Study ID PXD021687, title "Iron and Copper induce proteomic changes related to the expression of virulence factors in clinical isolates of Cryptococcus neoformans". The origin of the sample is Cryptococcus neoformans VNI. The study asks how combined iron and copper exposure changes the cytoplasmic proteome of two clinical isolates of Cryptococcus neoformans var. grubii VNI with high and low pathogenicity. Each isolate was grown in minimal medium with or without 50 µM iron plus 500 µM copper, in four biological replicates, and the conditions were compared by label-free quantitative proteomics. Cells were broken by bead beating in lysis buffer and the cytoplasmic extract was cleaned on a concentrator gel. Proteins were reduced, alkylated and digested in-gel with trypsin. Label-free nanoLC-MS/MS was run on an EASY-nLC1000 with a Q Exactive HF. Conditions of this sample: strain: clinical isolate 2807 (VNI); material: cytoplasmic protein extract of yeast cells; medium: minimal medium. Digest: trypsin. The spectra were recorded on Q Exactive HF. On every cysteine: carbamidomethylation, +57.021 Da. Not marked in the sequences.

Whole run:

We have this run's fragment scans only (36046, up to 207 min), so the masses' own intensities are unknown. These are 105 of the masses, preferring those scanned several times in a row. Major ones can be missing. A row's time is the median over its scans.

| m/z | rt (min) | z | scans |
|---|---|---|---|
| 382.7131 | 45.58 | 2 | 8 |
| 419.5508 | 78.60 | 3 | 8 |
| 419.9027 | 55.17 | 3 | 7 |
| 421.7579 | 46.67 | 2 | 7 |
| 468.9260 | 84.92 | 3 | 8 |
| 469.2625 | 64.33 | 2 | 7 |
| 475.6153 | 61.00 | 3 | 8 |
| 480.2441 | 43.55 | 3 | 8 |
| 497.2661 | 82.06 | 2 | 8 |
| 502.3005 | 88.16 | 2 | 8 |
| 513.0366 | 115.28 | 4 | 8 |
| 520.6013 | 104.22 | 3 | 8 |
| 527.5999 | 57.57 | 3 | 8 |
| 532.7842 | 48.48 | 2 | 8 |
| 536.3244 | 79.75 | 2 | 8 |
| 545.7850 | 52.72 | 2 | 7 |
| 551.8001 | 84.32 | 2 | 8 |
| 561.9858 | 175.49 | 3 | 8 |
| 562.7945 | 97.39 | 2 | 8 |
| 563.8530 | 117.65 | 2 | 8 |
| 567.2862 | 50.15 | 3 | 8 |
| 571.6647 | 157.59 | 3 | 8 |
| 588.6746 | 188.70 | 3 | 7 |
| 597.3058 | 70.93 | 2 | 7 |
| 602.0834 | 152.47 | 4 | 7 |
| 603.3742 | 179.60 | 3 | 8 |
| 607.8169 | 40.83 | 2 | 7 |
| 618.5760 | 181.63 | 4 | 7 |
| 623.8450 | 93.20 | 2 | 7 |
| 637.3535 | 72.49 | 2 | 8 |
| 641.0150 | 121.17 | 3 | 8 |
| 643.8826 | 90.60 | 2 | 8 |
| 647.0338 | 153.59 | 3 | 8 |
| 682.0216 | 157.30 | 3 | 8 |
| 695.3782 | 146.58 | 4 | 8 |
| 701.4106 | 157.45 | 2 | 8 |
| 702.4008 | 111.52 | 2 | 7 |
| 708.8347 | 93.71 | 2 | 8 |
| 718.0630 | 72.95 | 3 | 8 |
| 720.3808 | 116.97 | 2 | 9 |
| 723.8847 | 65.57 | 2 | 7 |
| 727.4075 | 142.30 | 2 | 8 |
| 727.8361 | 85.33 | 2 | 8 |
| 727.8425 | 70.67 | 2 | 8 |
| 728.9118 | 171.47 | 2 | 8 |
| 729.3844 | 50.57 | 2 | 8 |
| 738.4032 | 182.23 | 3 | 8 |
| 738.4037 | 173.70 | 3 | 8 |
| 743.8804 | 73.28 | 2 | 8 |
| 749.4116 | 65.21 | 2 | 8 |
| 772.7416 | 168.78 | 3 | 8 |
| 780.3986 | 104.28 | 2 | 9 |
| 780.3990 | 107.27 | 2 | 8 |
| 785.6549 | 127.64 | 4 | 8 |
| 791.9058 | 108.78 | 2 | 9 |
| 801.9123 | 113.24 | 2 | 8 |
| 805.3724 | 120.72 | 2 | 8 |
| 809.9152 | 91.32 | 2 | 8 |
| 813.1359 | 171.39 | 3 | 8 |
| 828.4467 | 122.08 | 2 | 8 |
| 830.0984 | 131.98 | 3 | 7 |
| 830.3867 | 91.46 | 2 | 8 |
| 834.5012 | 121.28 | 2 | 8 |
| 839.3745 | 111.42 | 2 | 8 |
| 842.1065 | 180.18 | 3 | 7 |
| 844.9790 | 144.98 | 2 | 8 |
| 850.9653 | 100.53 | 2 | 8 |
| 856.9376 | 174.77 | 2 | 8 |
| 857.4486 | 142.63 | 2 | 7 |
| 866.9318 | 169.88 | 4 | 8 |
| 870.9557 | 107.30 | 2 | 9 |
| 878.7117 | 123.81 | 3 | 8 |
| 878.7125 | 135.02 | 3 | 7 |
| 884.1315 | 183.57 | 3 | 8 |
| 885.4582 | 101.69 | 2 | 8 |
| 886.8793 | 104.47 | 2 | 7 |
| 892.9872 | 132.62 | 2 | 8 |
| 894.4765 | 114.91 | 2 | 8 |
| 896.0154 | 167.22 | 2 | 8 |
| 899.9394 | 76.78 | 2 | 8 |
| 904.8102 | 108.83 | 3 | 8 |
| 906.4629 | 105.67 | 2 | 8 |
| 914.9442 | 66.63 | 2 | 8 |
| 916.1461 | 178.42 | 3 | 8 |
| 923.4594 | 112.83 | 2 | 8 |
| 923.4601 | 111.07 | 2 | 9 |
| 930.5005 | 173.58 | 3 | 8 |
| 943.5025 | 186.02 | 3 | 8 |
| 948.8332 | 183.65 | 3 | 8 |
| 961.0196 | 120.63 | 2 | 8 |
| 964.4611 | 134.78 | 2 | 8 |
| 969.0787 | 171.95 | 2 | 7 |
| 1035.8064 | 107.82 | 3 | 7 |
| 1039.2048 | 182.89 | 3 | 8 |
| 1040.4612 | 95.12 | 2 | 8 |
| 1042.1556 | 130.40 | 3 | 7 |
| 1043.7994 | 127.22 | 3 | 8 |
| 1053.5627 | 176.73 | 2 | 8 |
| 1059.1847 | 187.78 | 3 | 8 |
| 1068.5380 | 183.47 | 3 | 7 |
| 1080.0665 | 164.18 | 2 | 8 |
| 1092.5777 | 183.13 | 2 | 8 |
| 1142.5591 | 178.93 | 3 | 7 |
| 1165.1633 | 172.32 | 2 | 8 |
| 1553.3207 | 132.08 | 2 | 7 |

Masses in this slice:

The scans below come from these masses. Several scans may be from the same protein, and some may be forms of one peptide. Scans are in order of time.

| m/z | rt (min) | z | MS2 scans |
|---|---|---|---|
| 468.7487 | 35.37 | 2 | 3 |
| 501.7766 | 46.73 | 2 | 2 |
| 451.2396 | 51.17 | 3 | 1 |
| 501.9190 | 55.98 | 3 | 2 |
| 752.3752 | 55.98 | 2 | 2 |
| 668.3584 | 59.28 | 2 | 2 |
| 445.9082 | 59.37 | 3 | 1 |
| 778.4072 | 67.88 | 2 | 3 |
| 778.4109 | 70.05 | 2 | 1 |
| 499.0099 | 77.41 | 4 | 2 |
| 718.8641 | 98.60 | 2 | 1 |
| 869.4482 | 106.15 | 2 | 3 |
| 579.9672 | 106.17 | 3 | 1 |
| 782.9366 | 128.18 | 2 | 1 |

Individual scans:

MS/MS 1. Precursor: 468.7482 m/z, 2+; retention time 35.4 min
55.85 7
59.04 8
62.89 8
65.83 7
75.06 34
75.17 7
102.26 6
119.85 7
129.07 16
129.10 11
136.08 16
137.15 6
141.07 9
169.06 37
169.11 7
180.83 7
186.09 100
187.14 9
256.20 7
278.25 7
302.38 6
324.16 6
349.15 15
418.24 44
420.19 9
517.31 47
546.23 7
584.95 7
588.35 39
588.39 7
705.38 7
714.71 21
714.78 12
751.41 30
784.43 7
Identified fragments: 136.08 -> immonium Y, 169.06 -> b2-NH3, 186.09 -> b2, 349.15 -> b3, 418.24 -> y4, 420.19 -> b4, 517.31 -> y5, 588.35 -> y6, 751.41 -> y7
Likeliest peptide: GQYAVSVGR (99%)
From: Nucleoside diphosphate kinase (CNAG_04577, J9W0Q9)

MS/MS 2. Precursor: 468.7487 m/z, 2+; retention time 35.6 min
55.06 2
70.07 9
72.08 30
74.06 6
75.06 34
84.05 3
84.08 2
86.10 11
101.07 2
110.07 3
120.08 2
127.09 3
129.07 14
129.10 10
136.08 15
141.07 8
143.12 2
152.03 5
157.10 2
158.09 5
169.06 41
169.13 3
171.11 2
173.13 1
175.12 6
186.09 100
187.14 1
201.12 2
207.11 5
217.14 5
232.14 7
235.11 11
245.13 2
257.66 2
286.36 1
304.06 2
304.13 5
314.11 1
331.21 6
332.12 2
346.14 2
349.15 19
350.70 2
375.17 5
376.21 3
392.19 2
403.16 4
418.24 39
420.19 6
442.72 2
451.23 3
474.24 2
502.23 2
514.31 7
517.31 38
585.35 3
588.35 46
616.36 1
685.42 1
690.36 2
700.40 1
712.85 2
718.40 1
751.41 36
The same precursor as scan 1 and at about the same time. The peaks in common include scan 1's b2, b3, b4, y4, y5, y6 and y7.
Identified fragments: 72.08 -> immonium V, 84.05 -> immonium Q-NH3, 101.07 -> immonium Q, 129.10 -> int. VG-CO, 136.08 -> immonium Y, 143.12 -> int. AV-CO, 157.10 -> int. VG, 158.09 -> a2, 169.06 -> b2-NH3, 171.11 -> int. AV, 175.12 -> y1, 186.09 -> b2, 207.11 -> int. YA-CO, 232.14 -> y2, 235.11 -> int. YA, 331.21 -> y3, 332.12 -> b3-NH3, 349.15 -> b3, 376.21 -> y7++, 392.19 -> a4, 403.16 -> b4-NH3, 418.24 -> y4, 420.19 -> b4, 502.23 -> b5-NH3, 517.31 -> y5, 588.35 -> y6, 751.41 -> y7
Likeliest peptide: GQYAVSVGR (99%)
From: Nucleoside diphosphate kinase (CNAG_04577, J9W0Q9)

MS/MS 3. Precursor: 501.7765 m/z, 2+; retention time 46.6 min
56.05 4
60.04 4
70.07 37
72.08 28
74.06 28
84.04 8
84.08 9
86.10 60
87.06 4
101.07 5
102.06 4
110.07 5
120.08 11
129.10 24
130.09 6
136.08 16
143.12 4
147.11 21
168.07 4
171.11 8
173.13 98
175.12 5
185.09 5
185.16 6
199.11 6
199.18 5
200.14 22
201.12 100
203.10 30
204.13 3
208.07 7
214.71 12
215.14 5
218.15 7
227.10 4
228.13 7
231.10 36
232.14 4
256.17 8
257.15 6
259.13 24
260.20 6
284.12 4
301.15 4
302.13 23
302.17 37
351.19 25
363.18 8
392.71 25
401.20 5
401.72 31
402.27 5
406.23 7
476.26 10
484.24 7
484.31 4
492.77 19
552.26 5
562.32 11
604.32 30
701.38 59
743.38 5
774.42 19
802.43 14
Identified fragments: 60.04 -> a1, 70.07 -> immonium P, 74.06 -> immonium T, 84.08 -> immonium K-NH3, 86.10 -> immonium L/I, 129.10 -> y1-H2O, 130.09 -> y1-NH3, 147.11 -> y1, 171.11 -> int. TP-CO, 173.13 -> a2, 185.09 -> int. PS, 199.11 -> int. TP, 200.14 -> y2-H2O, 201.12 -> b2, 215.14 -> int. LT, 218.15 -> y2, 256.17 -> int. ALA, 302.17 -> b3, 351.19 -> y7++, 392.71 -> y8-H2O++, 401.72 -> y8++, 402.27 -> y4, 484.24 -> int. PSDAL, 492.77 -> parent-H2O++, 604.32 -> y6, 701.38 -> y7, 802.43 -> y8
Likeliest peptide: SLTPSDALAK (99%)
From: Nucleoside diphosphate kinase (CNAG_04577, J9W0Q9)
Probably mixed in: TEAVQIMGR, 2+, precursor 502.76. Ions: 175.12 -> y1, 231.10 -> b2, 232.14 -> y2, 302.13 -> b3, 363.18 -> y3, 401.20 -> b4, 476.26 -> y4, 774.42 -> y7

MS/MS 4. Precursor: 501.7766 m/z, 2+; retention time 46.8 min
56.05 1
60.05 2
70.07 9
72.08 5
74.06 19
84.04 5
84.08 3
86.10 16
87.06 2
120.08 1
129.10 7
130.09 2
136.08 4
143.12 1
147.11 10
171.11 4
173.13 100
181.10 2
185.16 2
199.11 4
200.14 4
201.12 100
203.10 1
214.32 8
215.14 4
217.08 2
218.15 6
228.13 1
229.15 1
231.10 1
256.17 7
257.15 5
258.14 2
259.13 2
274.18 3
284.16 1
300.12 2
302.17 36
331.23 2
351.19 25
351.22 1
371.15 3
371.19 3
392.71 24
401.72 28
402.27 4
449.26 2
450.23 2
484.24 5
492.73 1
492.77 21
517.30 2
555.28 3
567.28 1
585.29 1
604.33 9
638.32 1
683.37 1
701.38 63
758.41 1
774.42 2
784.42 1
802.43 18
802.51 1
Same precursor as scan 3 and at about the same time. The peaks in common include that scan's y1, y2, y4, y6, y7, y7++, y8 and y8++.
Identified fragments: 60.05 -> a1, 70.07 -> immonium P, 74.06 -> immonium T, 84.08 -> immonium K-NH3, 86.10 -> immonium L/I, 129.10 -> y1-H2O, 130.09 -> y1-NH3, 147.11 -> y1, 171.11 -> int. TP-CO, 173.13 -> a2, 181.10 -> int. TP-H2O, 199.11 -> int. TP, 200.14 -> y2-H2O, 201.12 -> b2, 215.14 -> int. LT, 218.15 -> y2, 256.17 -> int. ALA, 274.18 -> a3, 284.16 -> b3-H2O, 300.12 -> int. PSD, 302.17 -> b3, 331.23 -> y3, 351.19 -> y7++, 371.15 -> int. PSDA, 371.19 -> int. DALA, 392.71 -> y8-H2O++, 401.72 -> y8++, 402.27 -> y4, 449.26 -> y9-H2O++, 484.24 -> int. PSDAL, 492.77 -> parent-H2O++, 517.30 -> y5, 555.28 -> int. PSDALA, 604.33 -> y6, 683.37 -> y7-H2O, 701.38 -> y7, 784.42 -> y8-H2O, 802.43 -> y8
Likeliest peptide: SLTPSDALAK (99%)
From: Nucleoside diphosphate kinase (CNAG_04577, J9W0Q9)

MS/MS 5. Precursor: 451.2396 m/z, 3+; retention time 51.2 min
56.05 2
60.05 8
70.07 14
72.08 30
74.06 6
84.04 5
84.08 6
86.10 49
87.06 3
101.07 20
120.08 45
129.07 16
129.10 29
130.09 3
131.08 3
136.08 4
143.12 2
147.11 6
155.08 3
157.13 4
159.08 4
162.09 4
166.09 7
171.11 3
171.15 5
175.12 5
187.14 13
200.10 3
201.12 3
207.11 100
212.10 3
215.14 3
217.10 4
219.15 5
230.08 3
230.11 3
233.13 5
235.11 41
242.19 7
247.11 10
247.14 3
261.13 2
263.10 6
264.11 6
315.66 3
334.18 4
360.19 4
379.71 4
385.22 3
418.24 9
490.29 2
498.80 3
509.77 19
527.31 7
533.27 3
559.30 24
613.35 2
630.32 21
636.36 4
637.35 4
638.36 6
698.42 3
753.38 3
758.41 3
Identified fragments: 60.05 -> a1, 70.07 -> immonium P, 72.08 -> immonium V, 84.08 -> immonium K-NH3, 86.10 -> immonium L/I, 120.08 -> immonium F, 175.12 -> y1, 207.11 -> a2, 217.10 -> b2-H2O, 219.15 -> int. FV-CO, 233.13 -> int. M[Oxidation]I-CO, 235.11 -> b2, 242.19 -> int. IK, 247.11 -> int. VM[Oxidation], 247.14 -> int. FV, 261.13 -> int. M[Oxidation]I, 315.66 -> y6++, 334.18 -> b3, 360.19 -> int. VM[Oxidation]I, 379.71 -> y7++, 418.24 -> y4, 509.77 -> y9++, 527.31 -> y10-CH4SO++, 533.27 -> y5, 559.30 -> y10++, 630.32 -> y6, 758.41 -> y7
Likeliest peptide: SFVM[Oxidation]IKPDGVSR (99%)
From: Nucleoside diphosphate kinase (CNAG_04577, J9W0Q9)

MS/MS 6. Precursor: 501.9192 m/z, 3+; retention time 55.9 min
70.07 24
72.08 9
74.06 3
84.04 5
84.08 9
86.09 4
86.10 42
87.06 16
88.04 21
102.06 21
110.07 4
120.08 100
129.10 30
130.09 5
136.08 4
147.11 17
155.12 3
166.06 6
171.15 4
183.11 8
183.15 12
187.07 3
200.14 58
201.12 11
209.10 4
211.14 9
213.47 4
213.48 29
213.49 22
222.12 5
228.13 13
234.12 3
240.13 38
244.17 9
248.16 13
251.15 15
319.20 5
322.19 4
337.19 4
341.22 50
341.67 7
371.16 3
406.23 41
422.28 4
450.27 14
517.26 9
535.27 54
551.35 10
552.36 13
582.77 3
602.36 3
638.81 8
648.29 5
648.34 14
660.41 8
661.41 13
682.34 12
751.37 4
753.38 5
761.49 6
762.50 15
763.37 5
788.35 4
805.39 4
Identified fragments: 74.06 -> y1++, 84.04 -> immonium E-H2O, 84.08 -> immonium K-NH3, 86.10 -> immonium L/I, 87.06 -> a1, 88.04 -> immonium D, 102.06 -> immonium E, 110.07 -> immonium H, 120.08 -> immonium F, 129.10 -> y1-H2O, 130.09 -> y1-NH3, 147.11 -> y1, 187.07 -> int. DA, 200.14 -> a2, 209.10 -> int. HA, 228.13 -> b2, 248.16 -> y2, 251.15 -> int. IH, 319.20 -> y3, 322.19 -> int. IHA, 341.22 -> b3, 341.67 -> y6++, 406.23 -> y4, 517.26 -> y5-H2O, 535.27 -> y5, 638.81 -> y12++, 682.34 -> y6, 751.37 -> b7, 753.38 -> y7, 805.39 -> b8-NH3
Likeliest peptide: NLIHASDAFESATK (99%)
From: Nucleoside diphosphate kinase (CNAG_04577, J9W0Q9)

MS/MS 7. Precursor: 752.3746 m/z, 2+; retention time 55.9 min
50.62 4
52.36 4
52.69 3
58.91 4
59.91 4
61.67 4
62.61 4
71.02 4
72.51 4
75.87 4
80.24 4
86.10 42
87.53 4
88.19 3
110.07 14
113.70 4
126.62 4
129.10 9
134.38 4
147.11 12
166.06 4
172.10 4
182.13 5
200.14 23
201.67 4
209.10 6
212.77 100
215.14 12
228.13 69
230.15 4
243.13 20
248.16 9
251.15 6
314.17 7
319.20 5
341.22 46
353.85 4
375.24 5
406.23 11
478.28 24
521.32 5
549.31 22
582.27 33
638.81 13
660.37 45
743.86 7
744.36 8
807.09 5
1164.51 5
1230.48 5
Same neutral mass as scan 6, in a different charge state and at about the same time. Recurring here: that scan's b2, b3, y1, y2, y3, y4 and y12++.
Identified fragments: 86.10 -> immonium L/I, 110.07 -> immonium H, 129.10 -> y1-H2O, 147.11 -> y1, 200.14 -> a2, 209.10 -> int. HA, 228.13 -> b2, 230.15 -> y2-H2O, 248.16 -> y2, 251.15 -> int. IH, 319.20 -> y3, 341.22 -> b3, 406.23 -> y4, 478.28 -> b4, 521.32 -> a5, 549.31 -> b5, 582.27 -> y11++, 638.81 -> y12++, 743.86 -> parent-NH3++, 744.36 -> parent-NH3++ iso1
Likeliest peptide: NLIHASDAFESATK (99%)
From: Nucleoside diphosphate kinase (CNAG_04577, J9W0Q9)

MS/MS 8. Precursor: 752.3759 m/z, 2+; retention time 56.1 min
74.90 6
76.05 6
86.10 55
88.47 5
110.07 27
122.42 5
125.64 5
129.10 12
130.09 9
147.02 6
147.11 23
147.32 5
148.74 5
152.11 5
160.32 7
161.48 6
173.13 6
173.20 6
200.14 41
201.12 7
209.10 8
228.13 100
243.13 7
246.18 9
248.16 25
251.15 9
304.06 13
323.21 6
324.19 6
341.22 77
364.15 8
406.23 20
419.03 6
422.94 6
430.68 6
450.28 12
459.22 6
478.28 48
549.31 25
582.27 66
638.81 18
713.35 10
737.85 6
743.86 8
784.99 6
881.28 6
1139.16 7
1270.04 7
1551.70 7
The same neutral mass as scan 6, at another charge and at about the same time. Recurring here: scan 6's b2, b3, y1, y2, y4 and y12++.
Identified fragments: 86.10 -> immonium L/I, 110.07 -> immonium H, 129.10 -> y1-H2O, 130.09 -> y1-NH3, 147.11 -> y1, 200.14 -> a2, 209.10 -> int. HA, 228.13 -> b2, 248.16 -> y2, 251.15 -> int. IH, 323.21 -> b3-H2O, 324.19 -> b3-NH3, 341.22 -> b3, 364.15 -> int. FES, 406.23 -> y4, 450.28 -> a4, 478.28 -> b4, 549.31 -> b5, 582.27 -> y11++, 638.81 -> y12++, 743.86 -> parent-NH3++
Likeliest peptide: NLIHASDAFESATK (99%)
From: Nucleoside diphosphate kinase (CNAG_04577, J9W0Q9)

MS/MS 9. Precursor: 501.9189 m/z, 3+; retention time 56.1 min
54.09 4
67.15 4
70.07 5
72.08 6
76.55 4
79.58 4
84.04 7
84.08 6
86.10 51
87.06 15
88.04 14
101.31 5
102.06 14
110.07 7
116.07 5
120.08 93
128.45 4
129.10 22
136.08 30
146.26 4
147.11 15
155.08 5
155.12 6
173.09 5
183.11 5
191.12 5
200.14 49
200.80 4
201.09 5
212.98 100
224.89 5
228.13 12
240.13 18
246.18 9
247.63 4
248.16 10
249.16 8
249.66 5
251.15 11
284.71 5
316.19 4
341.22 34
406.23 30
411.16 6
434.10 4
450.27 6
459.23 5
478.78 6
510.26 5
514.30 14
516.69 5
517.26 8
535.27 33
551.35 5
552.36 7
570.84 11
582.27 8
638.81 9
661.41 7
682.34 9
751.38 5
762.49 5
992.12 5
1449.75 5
Same neutral mass as scan 7, in a different charge state and at about the same time. Shared peaks include that scan's b2, b3, y1, y2, y4, y11++ and y12++.
Identified fragments: 84.04 -> immonium E-H2O, 84.08 -> immonium K-NH3, 86.10 -> immonium L/I, 87.06 -> a1, 88.04 -> immonium D, 102.06 -> immonium E, 110.07 -> immonium H, 116.07 -> y2-NH3++, 120.08 -> immonium F, 129.10 -> y1-H2O, 147.11 -> y1, 155.08 -> int. AT-H2O, 173.09 -> int. AT, 200.14 -> a2, 228.13 -> b2, 248.16 -> y2, 251.15 -> int. IH, 341.22 -> b3, 406.23 -> y4, 411.16 -> int. HASD, 517.26 -> y5-H2O, 535.27 -> y5, 582.27 -> y11++, 638.81 -> y12++, 682.34 -> y6, 751.38 -> b7
Likeliest peptide: NLIHASDAFESATK (99%)
From: Nucleoside diphosphate kinase (CNAG_04577, J9W0Q9)

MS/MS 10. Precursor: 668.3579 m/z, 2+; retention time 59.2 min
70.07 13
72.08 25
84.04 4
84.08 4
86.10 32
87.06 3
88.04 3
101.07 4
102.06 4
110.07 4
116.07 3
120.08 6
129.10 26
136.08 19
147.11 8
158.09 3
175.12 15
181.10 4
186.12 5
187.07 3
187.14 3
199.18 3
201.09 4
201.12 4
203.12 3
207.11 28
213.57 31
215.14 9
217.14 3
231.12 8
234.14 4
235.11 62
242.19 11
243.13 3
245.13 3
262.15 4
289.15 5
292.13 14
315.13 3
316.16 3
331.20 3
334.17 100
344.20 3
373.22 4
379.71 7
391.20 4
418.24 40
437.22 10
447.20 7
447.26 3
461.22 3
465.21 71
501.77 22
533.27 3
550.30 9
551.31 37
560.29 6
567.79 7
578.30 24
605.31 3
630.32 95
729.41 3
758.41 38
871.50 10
Compared with scan 5, this peptide measures about 16.00 Da lighter. Recurring here: that scan's b2, b3, y1, y4, y5, y6, y7 and y7++. Moved by the same mass, divided by the ion's charge: that scan's y9++ to 501.77, y10++ to 551.31.
Identified fragments: 70.07 -> immonium P, 72.08 -> immonium V, 84.08 -> immonium K-NH3, 86.10 -> immonium L/I, 88.04 -> immonium D, 120.08 -> immonium F, 158.09 -> y1-NH3, 175.12 -> y1, 203.12 -> int. VM-CO, 207.11 -> a2, 217.14 -> int. MI-CO, 231.12 -> int. VM, 235.11 -> b2, 242.19 -> int. IK, 245.13 -> int. MI, 262.15 -> y2, 316.16 -> b3-H2O, 334.17 -> b3, 344.20 -> int. VMI, 373.22 -> int. MIK, 379.71 -> y7++, 418.24 -> y4, 437.22 -> a4, 447.20 -> b4-H2O, 465.21 -> b4, 501.77 -> y9++, 533.27 -> y5, 550.30 -> a5, 551.31 -> y10++, 560.29 -> b5-H2O, 578.30 -> b5, 630.32 -> y6, 758.41 -> y7, 871.50 -> y8
Likeliest peptide: SFVMIKPDGVSR (99%)
From: Nucleoside diphosphate kinase (CNAG_04577, J9W0Q9)

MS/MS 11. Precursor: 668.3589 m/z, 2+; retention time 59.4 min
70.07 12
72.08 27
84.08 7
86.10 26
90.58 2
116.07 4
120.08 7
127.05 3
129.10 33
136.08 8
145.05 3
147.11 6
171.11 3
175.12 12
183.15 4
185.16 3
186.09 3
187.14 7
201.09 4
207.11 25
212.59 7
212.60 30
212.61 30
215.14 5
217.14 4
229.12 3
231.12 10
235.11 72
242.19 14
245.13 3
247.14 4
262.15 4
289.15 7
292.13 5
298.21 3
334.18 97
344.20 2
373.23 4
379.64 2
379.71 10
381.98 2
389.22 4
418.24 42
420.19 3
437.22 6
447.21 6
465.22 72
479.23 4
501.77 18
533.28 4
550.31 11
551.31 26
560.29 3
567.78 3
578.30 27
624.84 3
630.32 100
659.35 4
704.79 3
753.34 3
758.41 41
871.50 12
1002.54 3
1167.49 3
The same precursor as scan 10 and at about the same time. The peaks in common include scan 10's y2, y4, y6, y7, y7++, y8, y9++ and y10++.
Identified fragments: 70.07 -> immonium P, 72.08 -> immonium V, 84.08 -> immonium K-NH3, 86.10 -> immonium L/I, 120.08 -> immonium F, 175.12 -> y1, 207.11 -> a2, 231.12 -> int. VM, 235.11 -> b2, 242.19 -> int. IK, 245.13 -> y2-NH3, 247.14 -> int. FV, 262.15 -> y2, 334.18 -> b3, 344.20 -> int. VMI, 373.23 -> int. MIK, 379.71 -> y7++, 418.24 -> y4, 437.22 -> a4, 447.21 -> b4-H2O, 465.22 -> b4, 501.77 -> y9++, 550.31 -> a5, 551.31 -> y10++, 560.29 -> b5-H2O, 578.30 -> b5, 624.84 -> y11++, 630.32 -> y6, 659.35 -> parent-H2O++, 758.41 -> y7, 871.50 -> y8, 1002.54 -> y9
Likeliest peptide: SFVMIKPDGVSR (99%)
From: Nucleoside diphosphate kinase (CNAG_04577, J9W0Q9)

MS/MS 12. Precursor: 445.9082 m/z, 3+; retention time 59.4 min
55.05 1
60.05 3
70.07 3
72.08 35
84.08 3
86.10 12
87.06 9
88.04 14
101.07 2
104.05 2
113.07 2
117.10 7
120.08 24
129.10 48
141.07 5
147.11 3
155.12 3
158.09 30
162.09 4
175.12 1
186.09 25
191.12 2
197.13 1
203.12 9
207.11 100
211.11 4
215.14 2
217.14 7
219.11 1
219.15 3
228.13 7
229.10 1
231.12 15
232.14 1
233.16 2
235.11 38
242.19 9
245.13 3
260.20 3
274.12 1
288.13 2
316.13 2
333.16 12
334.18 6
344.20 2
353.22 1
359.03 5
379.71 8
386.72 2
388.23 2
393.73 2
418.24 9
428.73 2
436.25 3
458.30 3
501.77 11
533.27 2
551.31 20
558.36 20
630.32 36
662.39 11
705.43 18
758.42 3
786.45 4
Same neutral mass as scan 11, in a different charge state and at about the same time. Recurring here: that scan's b3, y1, y4, y6, y7, y7++, y9++ and y10++.
Identified fragments: 60.05 -> a1, 70.07 -> immonium P, 72.08 -> immonium V, 84.08 -> immonium K-NH3, 86.10 -> immonium L/I, 88.04 -> immonium D, 104.05 -> immonium M, 120.08 -> immonium F, 158.09 -> y1-NH3, 175.12 -> y1, 203.12 -> int. VM-CO, 207.11 -> a2, 217.14 -> int. MI-CO, 231.12 -> int. VM, 235.11 -> b2, 242.19 -> int. IK, 245.13 -> int. MI, 334.18 -> b3, 344.20 -> int. VMI, 379.71 -> y7++, 418.24 -> y4, 436.25 -> y8++, 501.77 -> y9++, 533.27 -> y5, 551.31 -> y10++, 630.32 -> y6, 758.42 -> y7
Likeliest peptide: SFVMIKPDGVSR (99%)
From: Nucleoside diphosphate kinase (CNAG_04577, J9W0Q9)

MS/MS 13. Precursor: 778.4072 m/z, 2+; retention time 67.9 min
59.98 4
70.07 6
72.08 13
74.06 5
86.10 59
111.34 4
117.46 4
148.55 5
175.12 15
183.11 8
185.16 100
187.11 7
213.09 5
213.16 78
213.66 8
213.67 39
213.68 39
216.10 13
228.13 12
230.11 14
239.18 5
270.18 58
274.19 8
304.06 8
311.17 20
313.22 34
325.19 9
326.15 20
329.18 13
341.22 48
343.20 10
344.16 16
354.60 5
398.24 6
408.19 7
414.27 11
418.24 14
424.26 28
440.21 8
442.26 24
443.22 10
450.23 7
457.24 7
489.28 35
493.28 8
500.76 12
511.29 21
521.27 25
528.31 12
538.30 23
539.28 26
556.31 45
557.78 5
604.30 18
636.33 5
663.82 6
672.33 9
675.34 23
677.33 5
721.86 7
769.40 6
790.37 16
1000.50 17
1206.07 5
Identified fragments: 70.07 -> immonium P, 72.08 -> immonium V, 74.06 -> immonium T, 86.10 -> immonium L/I, 175.12 -> y1, 185.16 -> a2, 187.11 -> int. SV, 213.16 -> b2, 216.10 -> int. TN, 228.13 -> int. VGA, 230.11 -> int. GAT, 270.18 -> b3, 274.19 -> y2, 313.22 -> a4, 325.19 -> int. NPL, 329.18 -> int. VGAT, 341.22 -> b4, 344.16 -> int. GATN, 414.27 -> a5, 418.24 -> y4, 424.26 -> b5-H2O, 440.21 -> int. NPLD, 442.26 -> b5, 443.22 -> y9-H2O++, 489.28 -> y5, 500.76 -> y10++, 528.31 -> a6, 538.30 -> b6-H2O, 539.28 -> b6-NH3, 556.31 -> b6, 557.78 -> y11++, 604.30 -> y6, 636.33 -> b7-NH3, 663.82 -> y14-NH3++, 672.33 -> y14++, 675.34 -> y7, 721.86 -> y15++, 769.40 -> parent-H2O++, 790.37 -> y8, 1000.50 -> y10
Likeliest peptide: IVGATNPLDADAGSVR (99%)
From: Nucleoside diphosphate kinase (CNAG_04577, J9W0Q9)

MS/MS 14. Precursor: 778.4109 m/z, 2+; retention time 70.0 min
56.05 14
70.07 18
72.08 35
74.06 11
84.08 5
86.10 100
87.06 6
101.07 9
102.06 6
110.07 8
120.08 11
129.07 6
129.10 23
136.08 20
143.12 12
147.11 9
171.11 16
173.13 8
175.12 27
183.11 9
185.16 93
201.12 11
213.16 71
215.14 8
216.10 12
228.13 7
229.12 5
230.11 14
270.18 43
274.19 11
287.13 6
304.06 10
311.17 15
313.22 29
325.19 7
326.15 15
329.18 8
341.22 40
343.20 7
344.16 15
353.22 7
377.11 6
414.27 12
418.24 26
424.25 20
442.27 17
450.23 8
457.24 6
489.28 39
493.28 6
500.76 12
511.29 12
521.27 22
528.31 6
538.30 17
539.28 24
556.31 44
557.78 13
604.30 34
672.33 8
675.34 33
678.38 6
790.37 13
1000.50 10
Same precursor as scan 13, but 2 min later. Recurring here: that scan's y5, y6, y7, y8, y10, y10++, y11++ and y14++.
Identified fragments: 70.07 -> immonium P, 72.08 -> immonium V, 74.06 -> immonium T, 86.10 -> immonium L/I, 87.06 -> immonium N, 101.07 -> int. GA-CO, 129.07 -> int. GA, 175.12 -> y1, 185.16 -> a2, 201.12 -> int. LD-CO, 213.16 -> b2, 216.10 -> int. TN, 228.13 -> int. VGA, 229.12 -> int. LD, 230.11 -> int. GAT, 270.18 -> b3, 274.19 -> y2, 287.13 -> int. ATN, 313.22 -> a4, 325.19 -> int. NPL, 329.18 -> int. VGAT, 341.22 -> b4, 344.16 -> int. GATN, 414.27 -> a5, 418.24 -> y4, 424.25 -> b5-H2O, 442.27 -> b5, 489.28 -> y5, 500.76 -> y10++, 528.31 -> a6, 538.30 -> b6-H2O, 539.28 -> b6-NH3, 556.31 -> b6, 557.78 -> y11++, 604.30 -> y6, 672.33 -> y14++, 675.34 -> y7, 790.37 -> y8, 1000.50 -> y10
Likeliest peptide: IVGATNPLDADAGSVR (99%)
From: Nucleoside diphosphate kinase (CNAG_04577, J9W0Q9)

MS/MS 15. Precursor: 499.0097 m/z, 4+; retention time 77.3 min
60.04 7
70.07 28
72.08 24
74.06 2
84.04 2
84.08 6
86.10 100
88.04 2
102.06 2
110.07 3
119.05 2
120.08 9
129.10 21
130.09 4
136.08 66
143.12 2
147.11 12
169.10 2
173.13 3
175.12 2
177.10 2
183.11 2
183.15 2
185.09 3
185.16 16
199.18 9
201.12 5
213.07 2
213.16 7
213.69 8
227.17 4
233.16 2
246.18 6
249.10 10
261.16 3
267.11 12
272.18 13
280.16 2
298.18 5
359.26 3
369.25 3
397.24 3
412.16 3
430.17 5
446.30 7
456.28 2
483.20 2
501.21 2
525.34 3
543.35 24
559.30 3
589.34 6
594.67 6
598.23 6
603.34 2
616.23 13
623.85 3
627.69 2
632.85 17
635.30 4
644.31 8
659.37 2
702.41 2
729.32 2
Identified fragments: 60.04 -> immonium S, 70.07 -> immonium P, 72.08 -> immonium V, 74.06 -> y1++, 84.04 -> immonium E-H2O, 84.08 -> immonium K-NH3, 86.10 -> immonium L/I, 88.04 -> immonium D, 102.06 -> a1, 110.07 -> immonium H, 120.08 -> immonium F, 129.10 -> y1-H2O, 130.09 -> y1-NH3, 136.08 -> immonium Y, 147.11 -> y1, 173.13 -> int. LS-CO, 183.11 -> int. LS-H2O, 185.09 -> int. PS, 185.16 -> int. LV-CO, 201.12 -> int. LS, 213.16 -> int. LV, 246.18 -> y2, 249.10 -> b2-H2O, 267.11 -> b2, 272.18 -> y5++, 280.16 -> int. PSL-H2O, 298.18 -> int. PSL, 359.26 -> y3, 397.24 -> int. PSLV, 412.16 -> b3-H2O, 430.17 -> b3, 446.30 -> y4, 483.20 -> b4-H2O, 501.21 -> b4, 525.34 -> y5-H2O, 543.35 -> y5, 589.34 -> y10++, 598.23 -> b5-H2O, 616.23 -> b5, 623.85 -> y11-H2O++, 632.85 -> y11++, 635.30 -> b11-H2O++, 644.31 -> b11++, 729.32 -> b6
Likeliest peptide: EHYADLSARPFYPSLVK (99%)
From: Nucleoside diphosphate kinase (CNAG_04577, J9W0Q9)

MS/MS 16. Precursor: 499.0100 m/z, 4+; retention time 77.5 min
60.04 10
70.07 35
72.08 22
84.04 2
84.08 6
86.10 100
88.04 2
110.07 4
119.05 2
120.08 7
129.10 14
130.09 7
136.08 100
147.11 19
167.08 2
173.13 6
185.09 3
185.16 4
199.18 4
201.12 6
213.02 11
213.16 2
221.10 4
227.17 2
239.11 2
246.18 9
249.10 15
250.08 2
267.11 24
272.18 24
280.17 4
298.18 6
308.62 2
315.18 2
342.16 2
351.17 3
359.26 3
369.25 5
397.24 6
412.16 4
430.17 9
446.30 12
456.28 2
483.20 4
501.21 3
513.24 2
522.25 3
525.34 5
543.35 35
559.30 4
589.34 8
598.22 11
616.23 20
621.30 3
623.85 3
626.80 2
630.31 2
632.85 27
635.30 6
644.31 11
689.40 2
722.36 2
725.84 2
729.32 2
The same precursor as scan 15 and at about the same time. Recurring here: that scan's y1, y2, y3, y4, y5, y5++, y10++ and y11++.
Identified fragments: 60.04 -> immonium S, 70.07 -> immonium P, 72.08 -> immonium V, 84.04 -> immonium E-H2O, 84.08 -> immonium K-NH3, 86.10 -> immonium L/I, 88.04 -> immonium D, 110.07 -> immonium H, 120.08 -> immonium F, 129.10 -> y1-H2O, 130.09 -> y1-NH3, 136.08 -> immonium Y, 147.11 -> y1, 167.08 -> int. PS-H2O, 173.13 -> int. LS-CO, 185.09 -> int. PS, 185.16 -> int. LV-CO, 201.12 -> int. LS, 213.16 -> int. LV, 239.11 -> a2, 246.18 -> y2, 249.10 -> b2-H2O, 267.11 -> b2, 272.18 -> y5++, 280.17 -> int. PSL-H2O, 298.18 -> int. PSL, 308.62 -> b5++, 315.18 -> int. SAR, 359.26 -> y3, 397.24 -> int. PSLV, 412.16 -> b3-H2O, 430.17 -> b3, 446.30 -> y4, 483.20 -> b4-H2O, 501.21 -> b4, 513.24 -> b9-H2O++, 522.25 -> b9++, 525.34 -> y5-H2O, 543.35 -> y5, 589.34 -> y10++, 598.22 -> b5-H2O, 616.23 -> b5, 623.85 -> y11-H2O++, 632.85 -> y11++, 635.30 -> b11-H2O++, 644.31 -> b11++, 689.40 -> y12++, 725.84 -> b12++, 729.32 -> b6
Likeliest peptide: EHYADLSARPFYPSLVK (99%)
From: Nucleoside diphosphate kinase (CNAG_04577, J9W0Q9)

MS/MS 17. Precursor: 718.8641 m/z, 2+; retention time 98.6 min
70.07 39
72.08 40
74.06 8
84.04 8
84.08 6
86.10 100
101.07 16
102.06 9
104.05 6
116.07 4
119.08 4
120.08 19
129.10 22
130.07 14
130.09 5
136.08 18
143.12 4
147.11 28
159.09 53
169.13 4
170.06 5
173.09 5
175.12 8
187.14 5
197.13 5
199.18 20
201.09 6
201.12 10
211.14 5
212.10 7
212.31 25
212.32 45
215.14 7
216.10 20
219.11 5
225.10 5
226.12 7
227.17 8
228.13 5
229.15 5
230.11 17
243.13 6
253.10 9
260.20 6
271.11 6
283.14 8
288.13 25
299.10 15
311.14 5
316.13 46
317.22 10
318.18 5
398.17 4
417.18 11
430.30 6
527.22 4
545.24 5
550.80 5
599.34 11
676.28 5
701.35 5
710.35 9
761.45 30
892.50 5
Identified fragments: 70.07 -> immonium P, 74.06 -> immonium T, 84.04 -> immonium E-H2O, 84.08 -> immonium K-NH3, 86.10 -> immonium L/I, 101.07 -> immonium Q, 102.06 -> immonium E, 104.05 -> immonium M, 129.10 -> y1-H2O, 130.09 -> y1-NH3, 136.08 -> immonium Y, 147.11 -> y1, 159.09 -> immonium W, 212.10 -> int. TQ-H2O, 230.11 -> int. TQ, 260.20 -> y2, 288.13 -> a2, 316.13 -> b2, 317.22 -> y3, 417.18 -> b3, 430.30 -> y4, 527.22 -> b4-H2O, 545.24 -> b4, 676.28 -> b5, 710.35 -> parent-NH3++, 761.45 -> y7, 892.50 -> y8
Likeliest peptide: WETQMPYALGLK (99%)
From: Uncharacterized protein (CNAG_05893, J9VPM4)

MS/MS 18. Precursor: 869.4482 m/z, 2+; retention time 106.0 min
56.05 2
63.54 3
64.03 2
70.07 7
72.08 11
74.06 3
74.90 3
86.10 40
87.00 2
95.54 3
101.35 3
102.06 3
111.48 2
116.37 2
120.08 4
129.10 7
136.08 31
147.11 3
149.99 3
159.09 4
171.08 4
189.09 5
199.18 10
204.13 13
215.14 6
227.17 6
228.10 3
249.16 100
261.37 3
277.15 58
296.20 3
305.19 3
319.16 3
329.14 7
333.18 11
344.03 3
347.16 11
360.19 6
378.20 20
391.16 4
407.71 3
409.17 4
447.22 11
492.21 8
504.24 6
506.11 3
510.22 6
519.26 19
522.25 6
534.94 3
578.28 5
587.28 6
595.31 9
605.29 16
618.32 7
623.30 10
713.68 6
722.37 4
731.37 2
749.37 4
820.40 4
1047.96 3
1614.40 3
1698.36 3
Identified fragments: 70.07 -> immonium P, 72.08 -> immonium V, 74.06 -> immonium T, 86.10 -> immonium L/I, 102.06 -> immonium E, 129.10 -> y1-H2O, 136.08 -> immonium Y, 147.11 -> y1, 159.09 -> immonium W, 171.08 -> int. TS-H2O, 189.09 -> int. TS, 204.13 -> y2, 215.14 -> int. IT, 249.16 -> a2, 277.15 -> b2, 296.20 -> int. PVV, 333.18 -> y3, 347.16 -> int. TSGT, 360.19 -> b3-H2O, 378.20 -> b3, 447.22 -> b4-H2O, 504.24 -> b5-H2O, 519.26 -> y4, 522.25 -> b5, 595.31 -> a6, 605.29 -> b6-H2O, 618.32 -> y5, 623.30 -> b6, 722.37 -> y14-H2O++, 731.37 -> y14++, 749.37 -> y6, 820.40 -> y7
Likeliest peptide: YITSGTPVVAMVWEGK (99%)
From: Nucleoside diphosphate kinase (CNAG_04577, J9W0Q9)

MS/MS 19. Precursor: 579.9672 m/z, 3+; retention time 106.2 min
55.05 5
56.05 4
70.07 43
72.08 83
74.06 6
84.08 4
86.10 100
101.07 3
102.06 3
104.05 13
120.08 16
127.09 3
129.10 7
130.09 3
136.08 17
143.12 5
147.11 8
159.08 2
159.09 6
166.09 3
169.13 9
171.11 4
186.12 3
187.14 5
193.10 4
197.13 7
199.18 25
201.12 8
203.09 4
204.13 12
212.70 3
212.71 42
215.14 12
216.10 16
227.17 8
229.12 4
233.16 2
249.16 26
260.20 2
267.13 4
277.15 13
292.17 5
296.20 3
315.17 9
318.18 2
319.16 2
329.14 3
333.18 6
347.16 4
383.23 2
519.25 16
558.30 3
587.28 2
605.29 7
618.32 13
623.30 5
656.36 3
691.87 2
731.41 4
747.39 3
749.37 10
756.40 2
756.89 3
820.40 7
The same neutral mass as scan 18, in a different charge state and at about the same time. Recurring here: scan 18's b6, y1, y2, y3, y4, y5, y6 and y7.
Identified fragments: 70.07 -> immonium P, 72.08 -> immonium V, 74.06 -> y1++, 84.08 -> immonium K-NH3, 86.10 -> immonium L/I, 102.06 -> immonium E, 104.05 -> immonium M, 129.10 -> y1-H2O, 130.09 -> y1-NH3, 136.08 -> immonium Y, 143.12 -> int. VA-CO, 147.11 -> y1, 159.08 -> int. GT, 159.09 -> immonium W, 169.13 -> int. PV-CO, 171.11 -> int. VA, 186.12 -> y2-H2O, 187.14 -> int. IT-CO, 197.13 -> int. PV, 203.09 -> int. AM, 204.13 -> y2, 215.14 -> int. IT, 249.16 -> a2, 277.15 -> b2, 296.20 -> int. PVV, 315.17 -> y3-H2O, 333.18 -> y3, 347.16 -> int. TSGT, 519.25 -> y4, 558.30 -> y10++, 605.29 -> b6-H2O, 618.32 -> y5, 623.30 -> b6, 749.37 -> y6, 820.40 -> y7
Likeliest peptide: YITSGTPVVAMVWEGK (99%)
From: Nucleoside diphosphate kinase (CNAG_04577, J9W0Q9)

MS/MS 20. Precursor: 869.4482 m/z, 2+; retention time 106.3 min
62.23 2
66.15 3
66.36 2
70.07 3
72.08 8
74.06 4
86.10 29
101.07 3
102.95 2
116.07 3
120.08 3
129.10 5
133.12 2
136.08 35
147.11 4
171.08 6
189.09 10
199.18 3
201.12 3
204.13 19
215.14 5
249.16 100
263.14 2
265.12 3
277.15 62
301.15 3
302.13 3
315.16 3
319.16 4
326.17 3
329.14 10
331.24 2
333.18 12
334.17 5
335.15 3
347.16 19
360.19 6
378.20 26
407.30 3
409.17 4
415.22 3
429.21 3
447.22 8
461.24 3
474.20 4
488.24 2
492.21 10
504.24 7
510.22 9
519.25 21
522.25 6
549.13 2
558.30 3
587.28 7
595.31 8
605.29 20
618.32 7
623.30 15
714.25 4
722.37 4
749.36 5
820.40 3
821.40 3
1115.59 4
The same precursor as scan 18 and at about the same time. Recurring here: scan 18's b6, y1, y2, y3, y4, y5, y6 and y7.
Identified fragments: 70.07 -> immonium P, 72.08 -> immonium V, 74.06 -> immonium T, 86.10 -> immonium L/I, 129.10 -> y1-H2O, 136.08 -> immonium Y, 147.11 -> y1, 171.08 -> int. TS-H2O, 189.09 -> int. TS, 204.13 -> y2, 215.14 -> int. IT, 249.16 -> a2, 277.15 -> b2, 315.16 -> y3-H2O, 333.18 -> y3, 347.16 -> int. TSGT, 360.19 -> b3-H2O, 378.20 -> b3, 447.22 -> b4-H2O, 504.24 -> b5-H2O, 519.25 -> y4, 522.25 -> b5, 558.30 -> y10++, 595.31 -> a6, 605.29 -> b6-H2O, 618.32 -> y5, 623.30 -> b6, 722.37 -> y14-H2O++, 749.36 -> y6, 820.40 -> y7, 1115.59 -> y10
Likeliest peptide: YITSGTPVVAMVWEGK (99%)
From: Nucleoside diphosphate kinase (CNAG_04577, J9W0Q9)

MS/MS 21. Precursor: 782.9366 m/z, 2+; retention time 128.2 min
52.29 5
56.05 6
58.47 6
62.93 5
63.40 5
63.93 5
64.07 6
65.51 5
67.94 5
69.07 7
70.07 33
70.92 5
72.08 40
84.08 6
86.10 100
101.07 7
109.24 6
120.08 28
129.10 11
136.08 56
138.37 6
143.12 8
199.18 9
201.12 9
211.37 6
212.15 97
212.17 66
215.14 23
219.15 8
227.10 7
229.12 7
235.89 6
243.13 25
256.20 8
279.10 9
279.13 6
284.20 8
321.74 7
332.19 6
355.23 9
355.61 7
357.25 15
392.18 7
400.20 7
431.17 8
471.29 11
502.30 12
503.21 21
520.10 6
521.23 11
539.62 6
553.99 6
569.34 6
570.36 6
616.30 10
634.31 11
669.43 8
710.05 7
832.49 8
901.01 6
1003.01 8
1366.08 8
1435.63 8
Identified fragments: 70.07 -> immonium P, 72.08 -> immonium V, 84.08 -> immonium K-NH3, 86.10 -> immonium L/I, 129.10 -> y1-H2O, 136.08 -> immonium Y, 201.12 -> int. DI-CO, 215.14 -> a2, 229.12 -> int. DI, 243.13 -> b2, 279.10 -> int. YD, 357.25 -> y3, 392.18 -> int. LYD, 471.29 -> y4, 503.21 -> b4-H2O, 521.23 -> b4, 570.36 -> y5, 616.30 -> b5-H2O, 634.31 -> b5, 669.43 -> y6, 832.49 -> y7
Likeliest peptide: ELYDIVYVVNPLK (99%)
From: Uncharacterized protein (CNAG_05893, J9VPM4)

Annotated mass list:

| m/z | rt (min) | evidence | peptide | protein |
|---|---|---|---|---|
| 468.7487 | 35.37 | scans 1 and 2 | GQYAVSVGR | Nucleoside diphosphate kinase (J9W0Q9) |
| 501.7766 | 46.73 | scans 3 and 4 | SLTPSDALAK | Nucleoside diphosphate kinase (J9W0Q9) |
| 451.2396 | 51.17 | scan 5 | SFVM[Oxidation]IKPDGVSR | Nucleoside diphosphate kinase (J9W0Q9) |
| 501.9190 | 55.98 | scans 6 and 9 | NLIHASDAFESATK | Nucleoside diphosphate kinase (J9W0Q9) |
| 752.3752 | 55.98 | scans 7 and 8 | NLIHASDAFESATK | Nucleoside diphosphate kinase (J9W0Q9) |
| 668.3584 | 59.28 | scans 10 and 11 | SFVMIKPDGVSR | Nucleoside diphosphate kinase (J9W0Q9) |
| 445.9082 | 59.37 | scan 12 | SFVMIKPDGVSR | Nucleoside diphosphate kinase (J9W0Q9) |
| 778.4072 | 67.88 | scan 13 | IVGATNPLDADAGSVR | Nucleoside diphosphate kinase (J9W0Q9) |
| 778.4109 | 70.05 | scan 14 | IVGATNPLDADAGSVR | Nucleoside diphosphate kinase (J9W0Q9) |
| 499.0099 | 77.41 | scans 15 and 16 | EHYADLSARPFYPSLVK | Nucleoside diphosphate kinase (J9W0Q9) |
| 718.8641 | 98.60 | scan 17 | WETQMPYALGLK | Uncharacterized protein (J9VPM4) |
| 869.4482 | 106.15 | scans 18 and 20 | YITSGTPVVAMVWEGK | Nucleoside diphosphate kinase (J9W0Q9) |
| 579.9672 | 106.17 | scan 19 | YITSGTPVVAMVWEGK | Nucleoside diphosphate kinase (J9W0Q9) |
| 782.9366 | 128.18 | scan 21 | ELYDIVYVVNPLK | Uncharacterized protein (J9VPM4) |

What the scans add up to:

- Scans 1, 2, 3, 4, 5, 6, 7, 8, 9, 10, 11, 12, 13, 14, 15, 16, 18, 19 and 20: 7 peptides of Nucleoside diphosphate kinase (CNAG_04577, J9W0Q9). These scans cover residues 75-86, 108-150 and 159-197 of its 223 residues.
- Scans 17 and 21: 2 peptides of Uncharacterized protein (CNAG_05893, J9VPM4). These scans cover residues 126-138 and 283-294 of its 369 residues.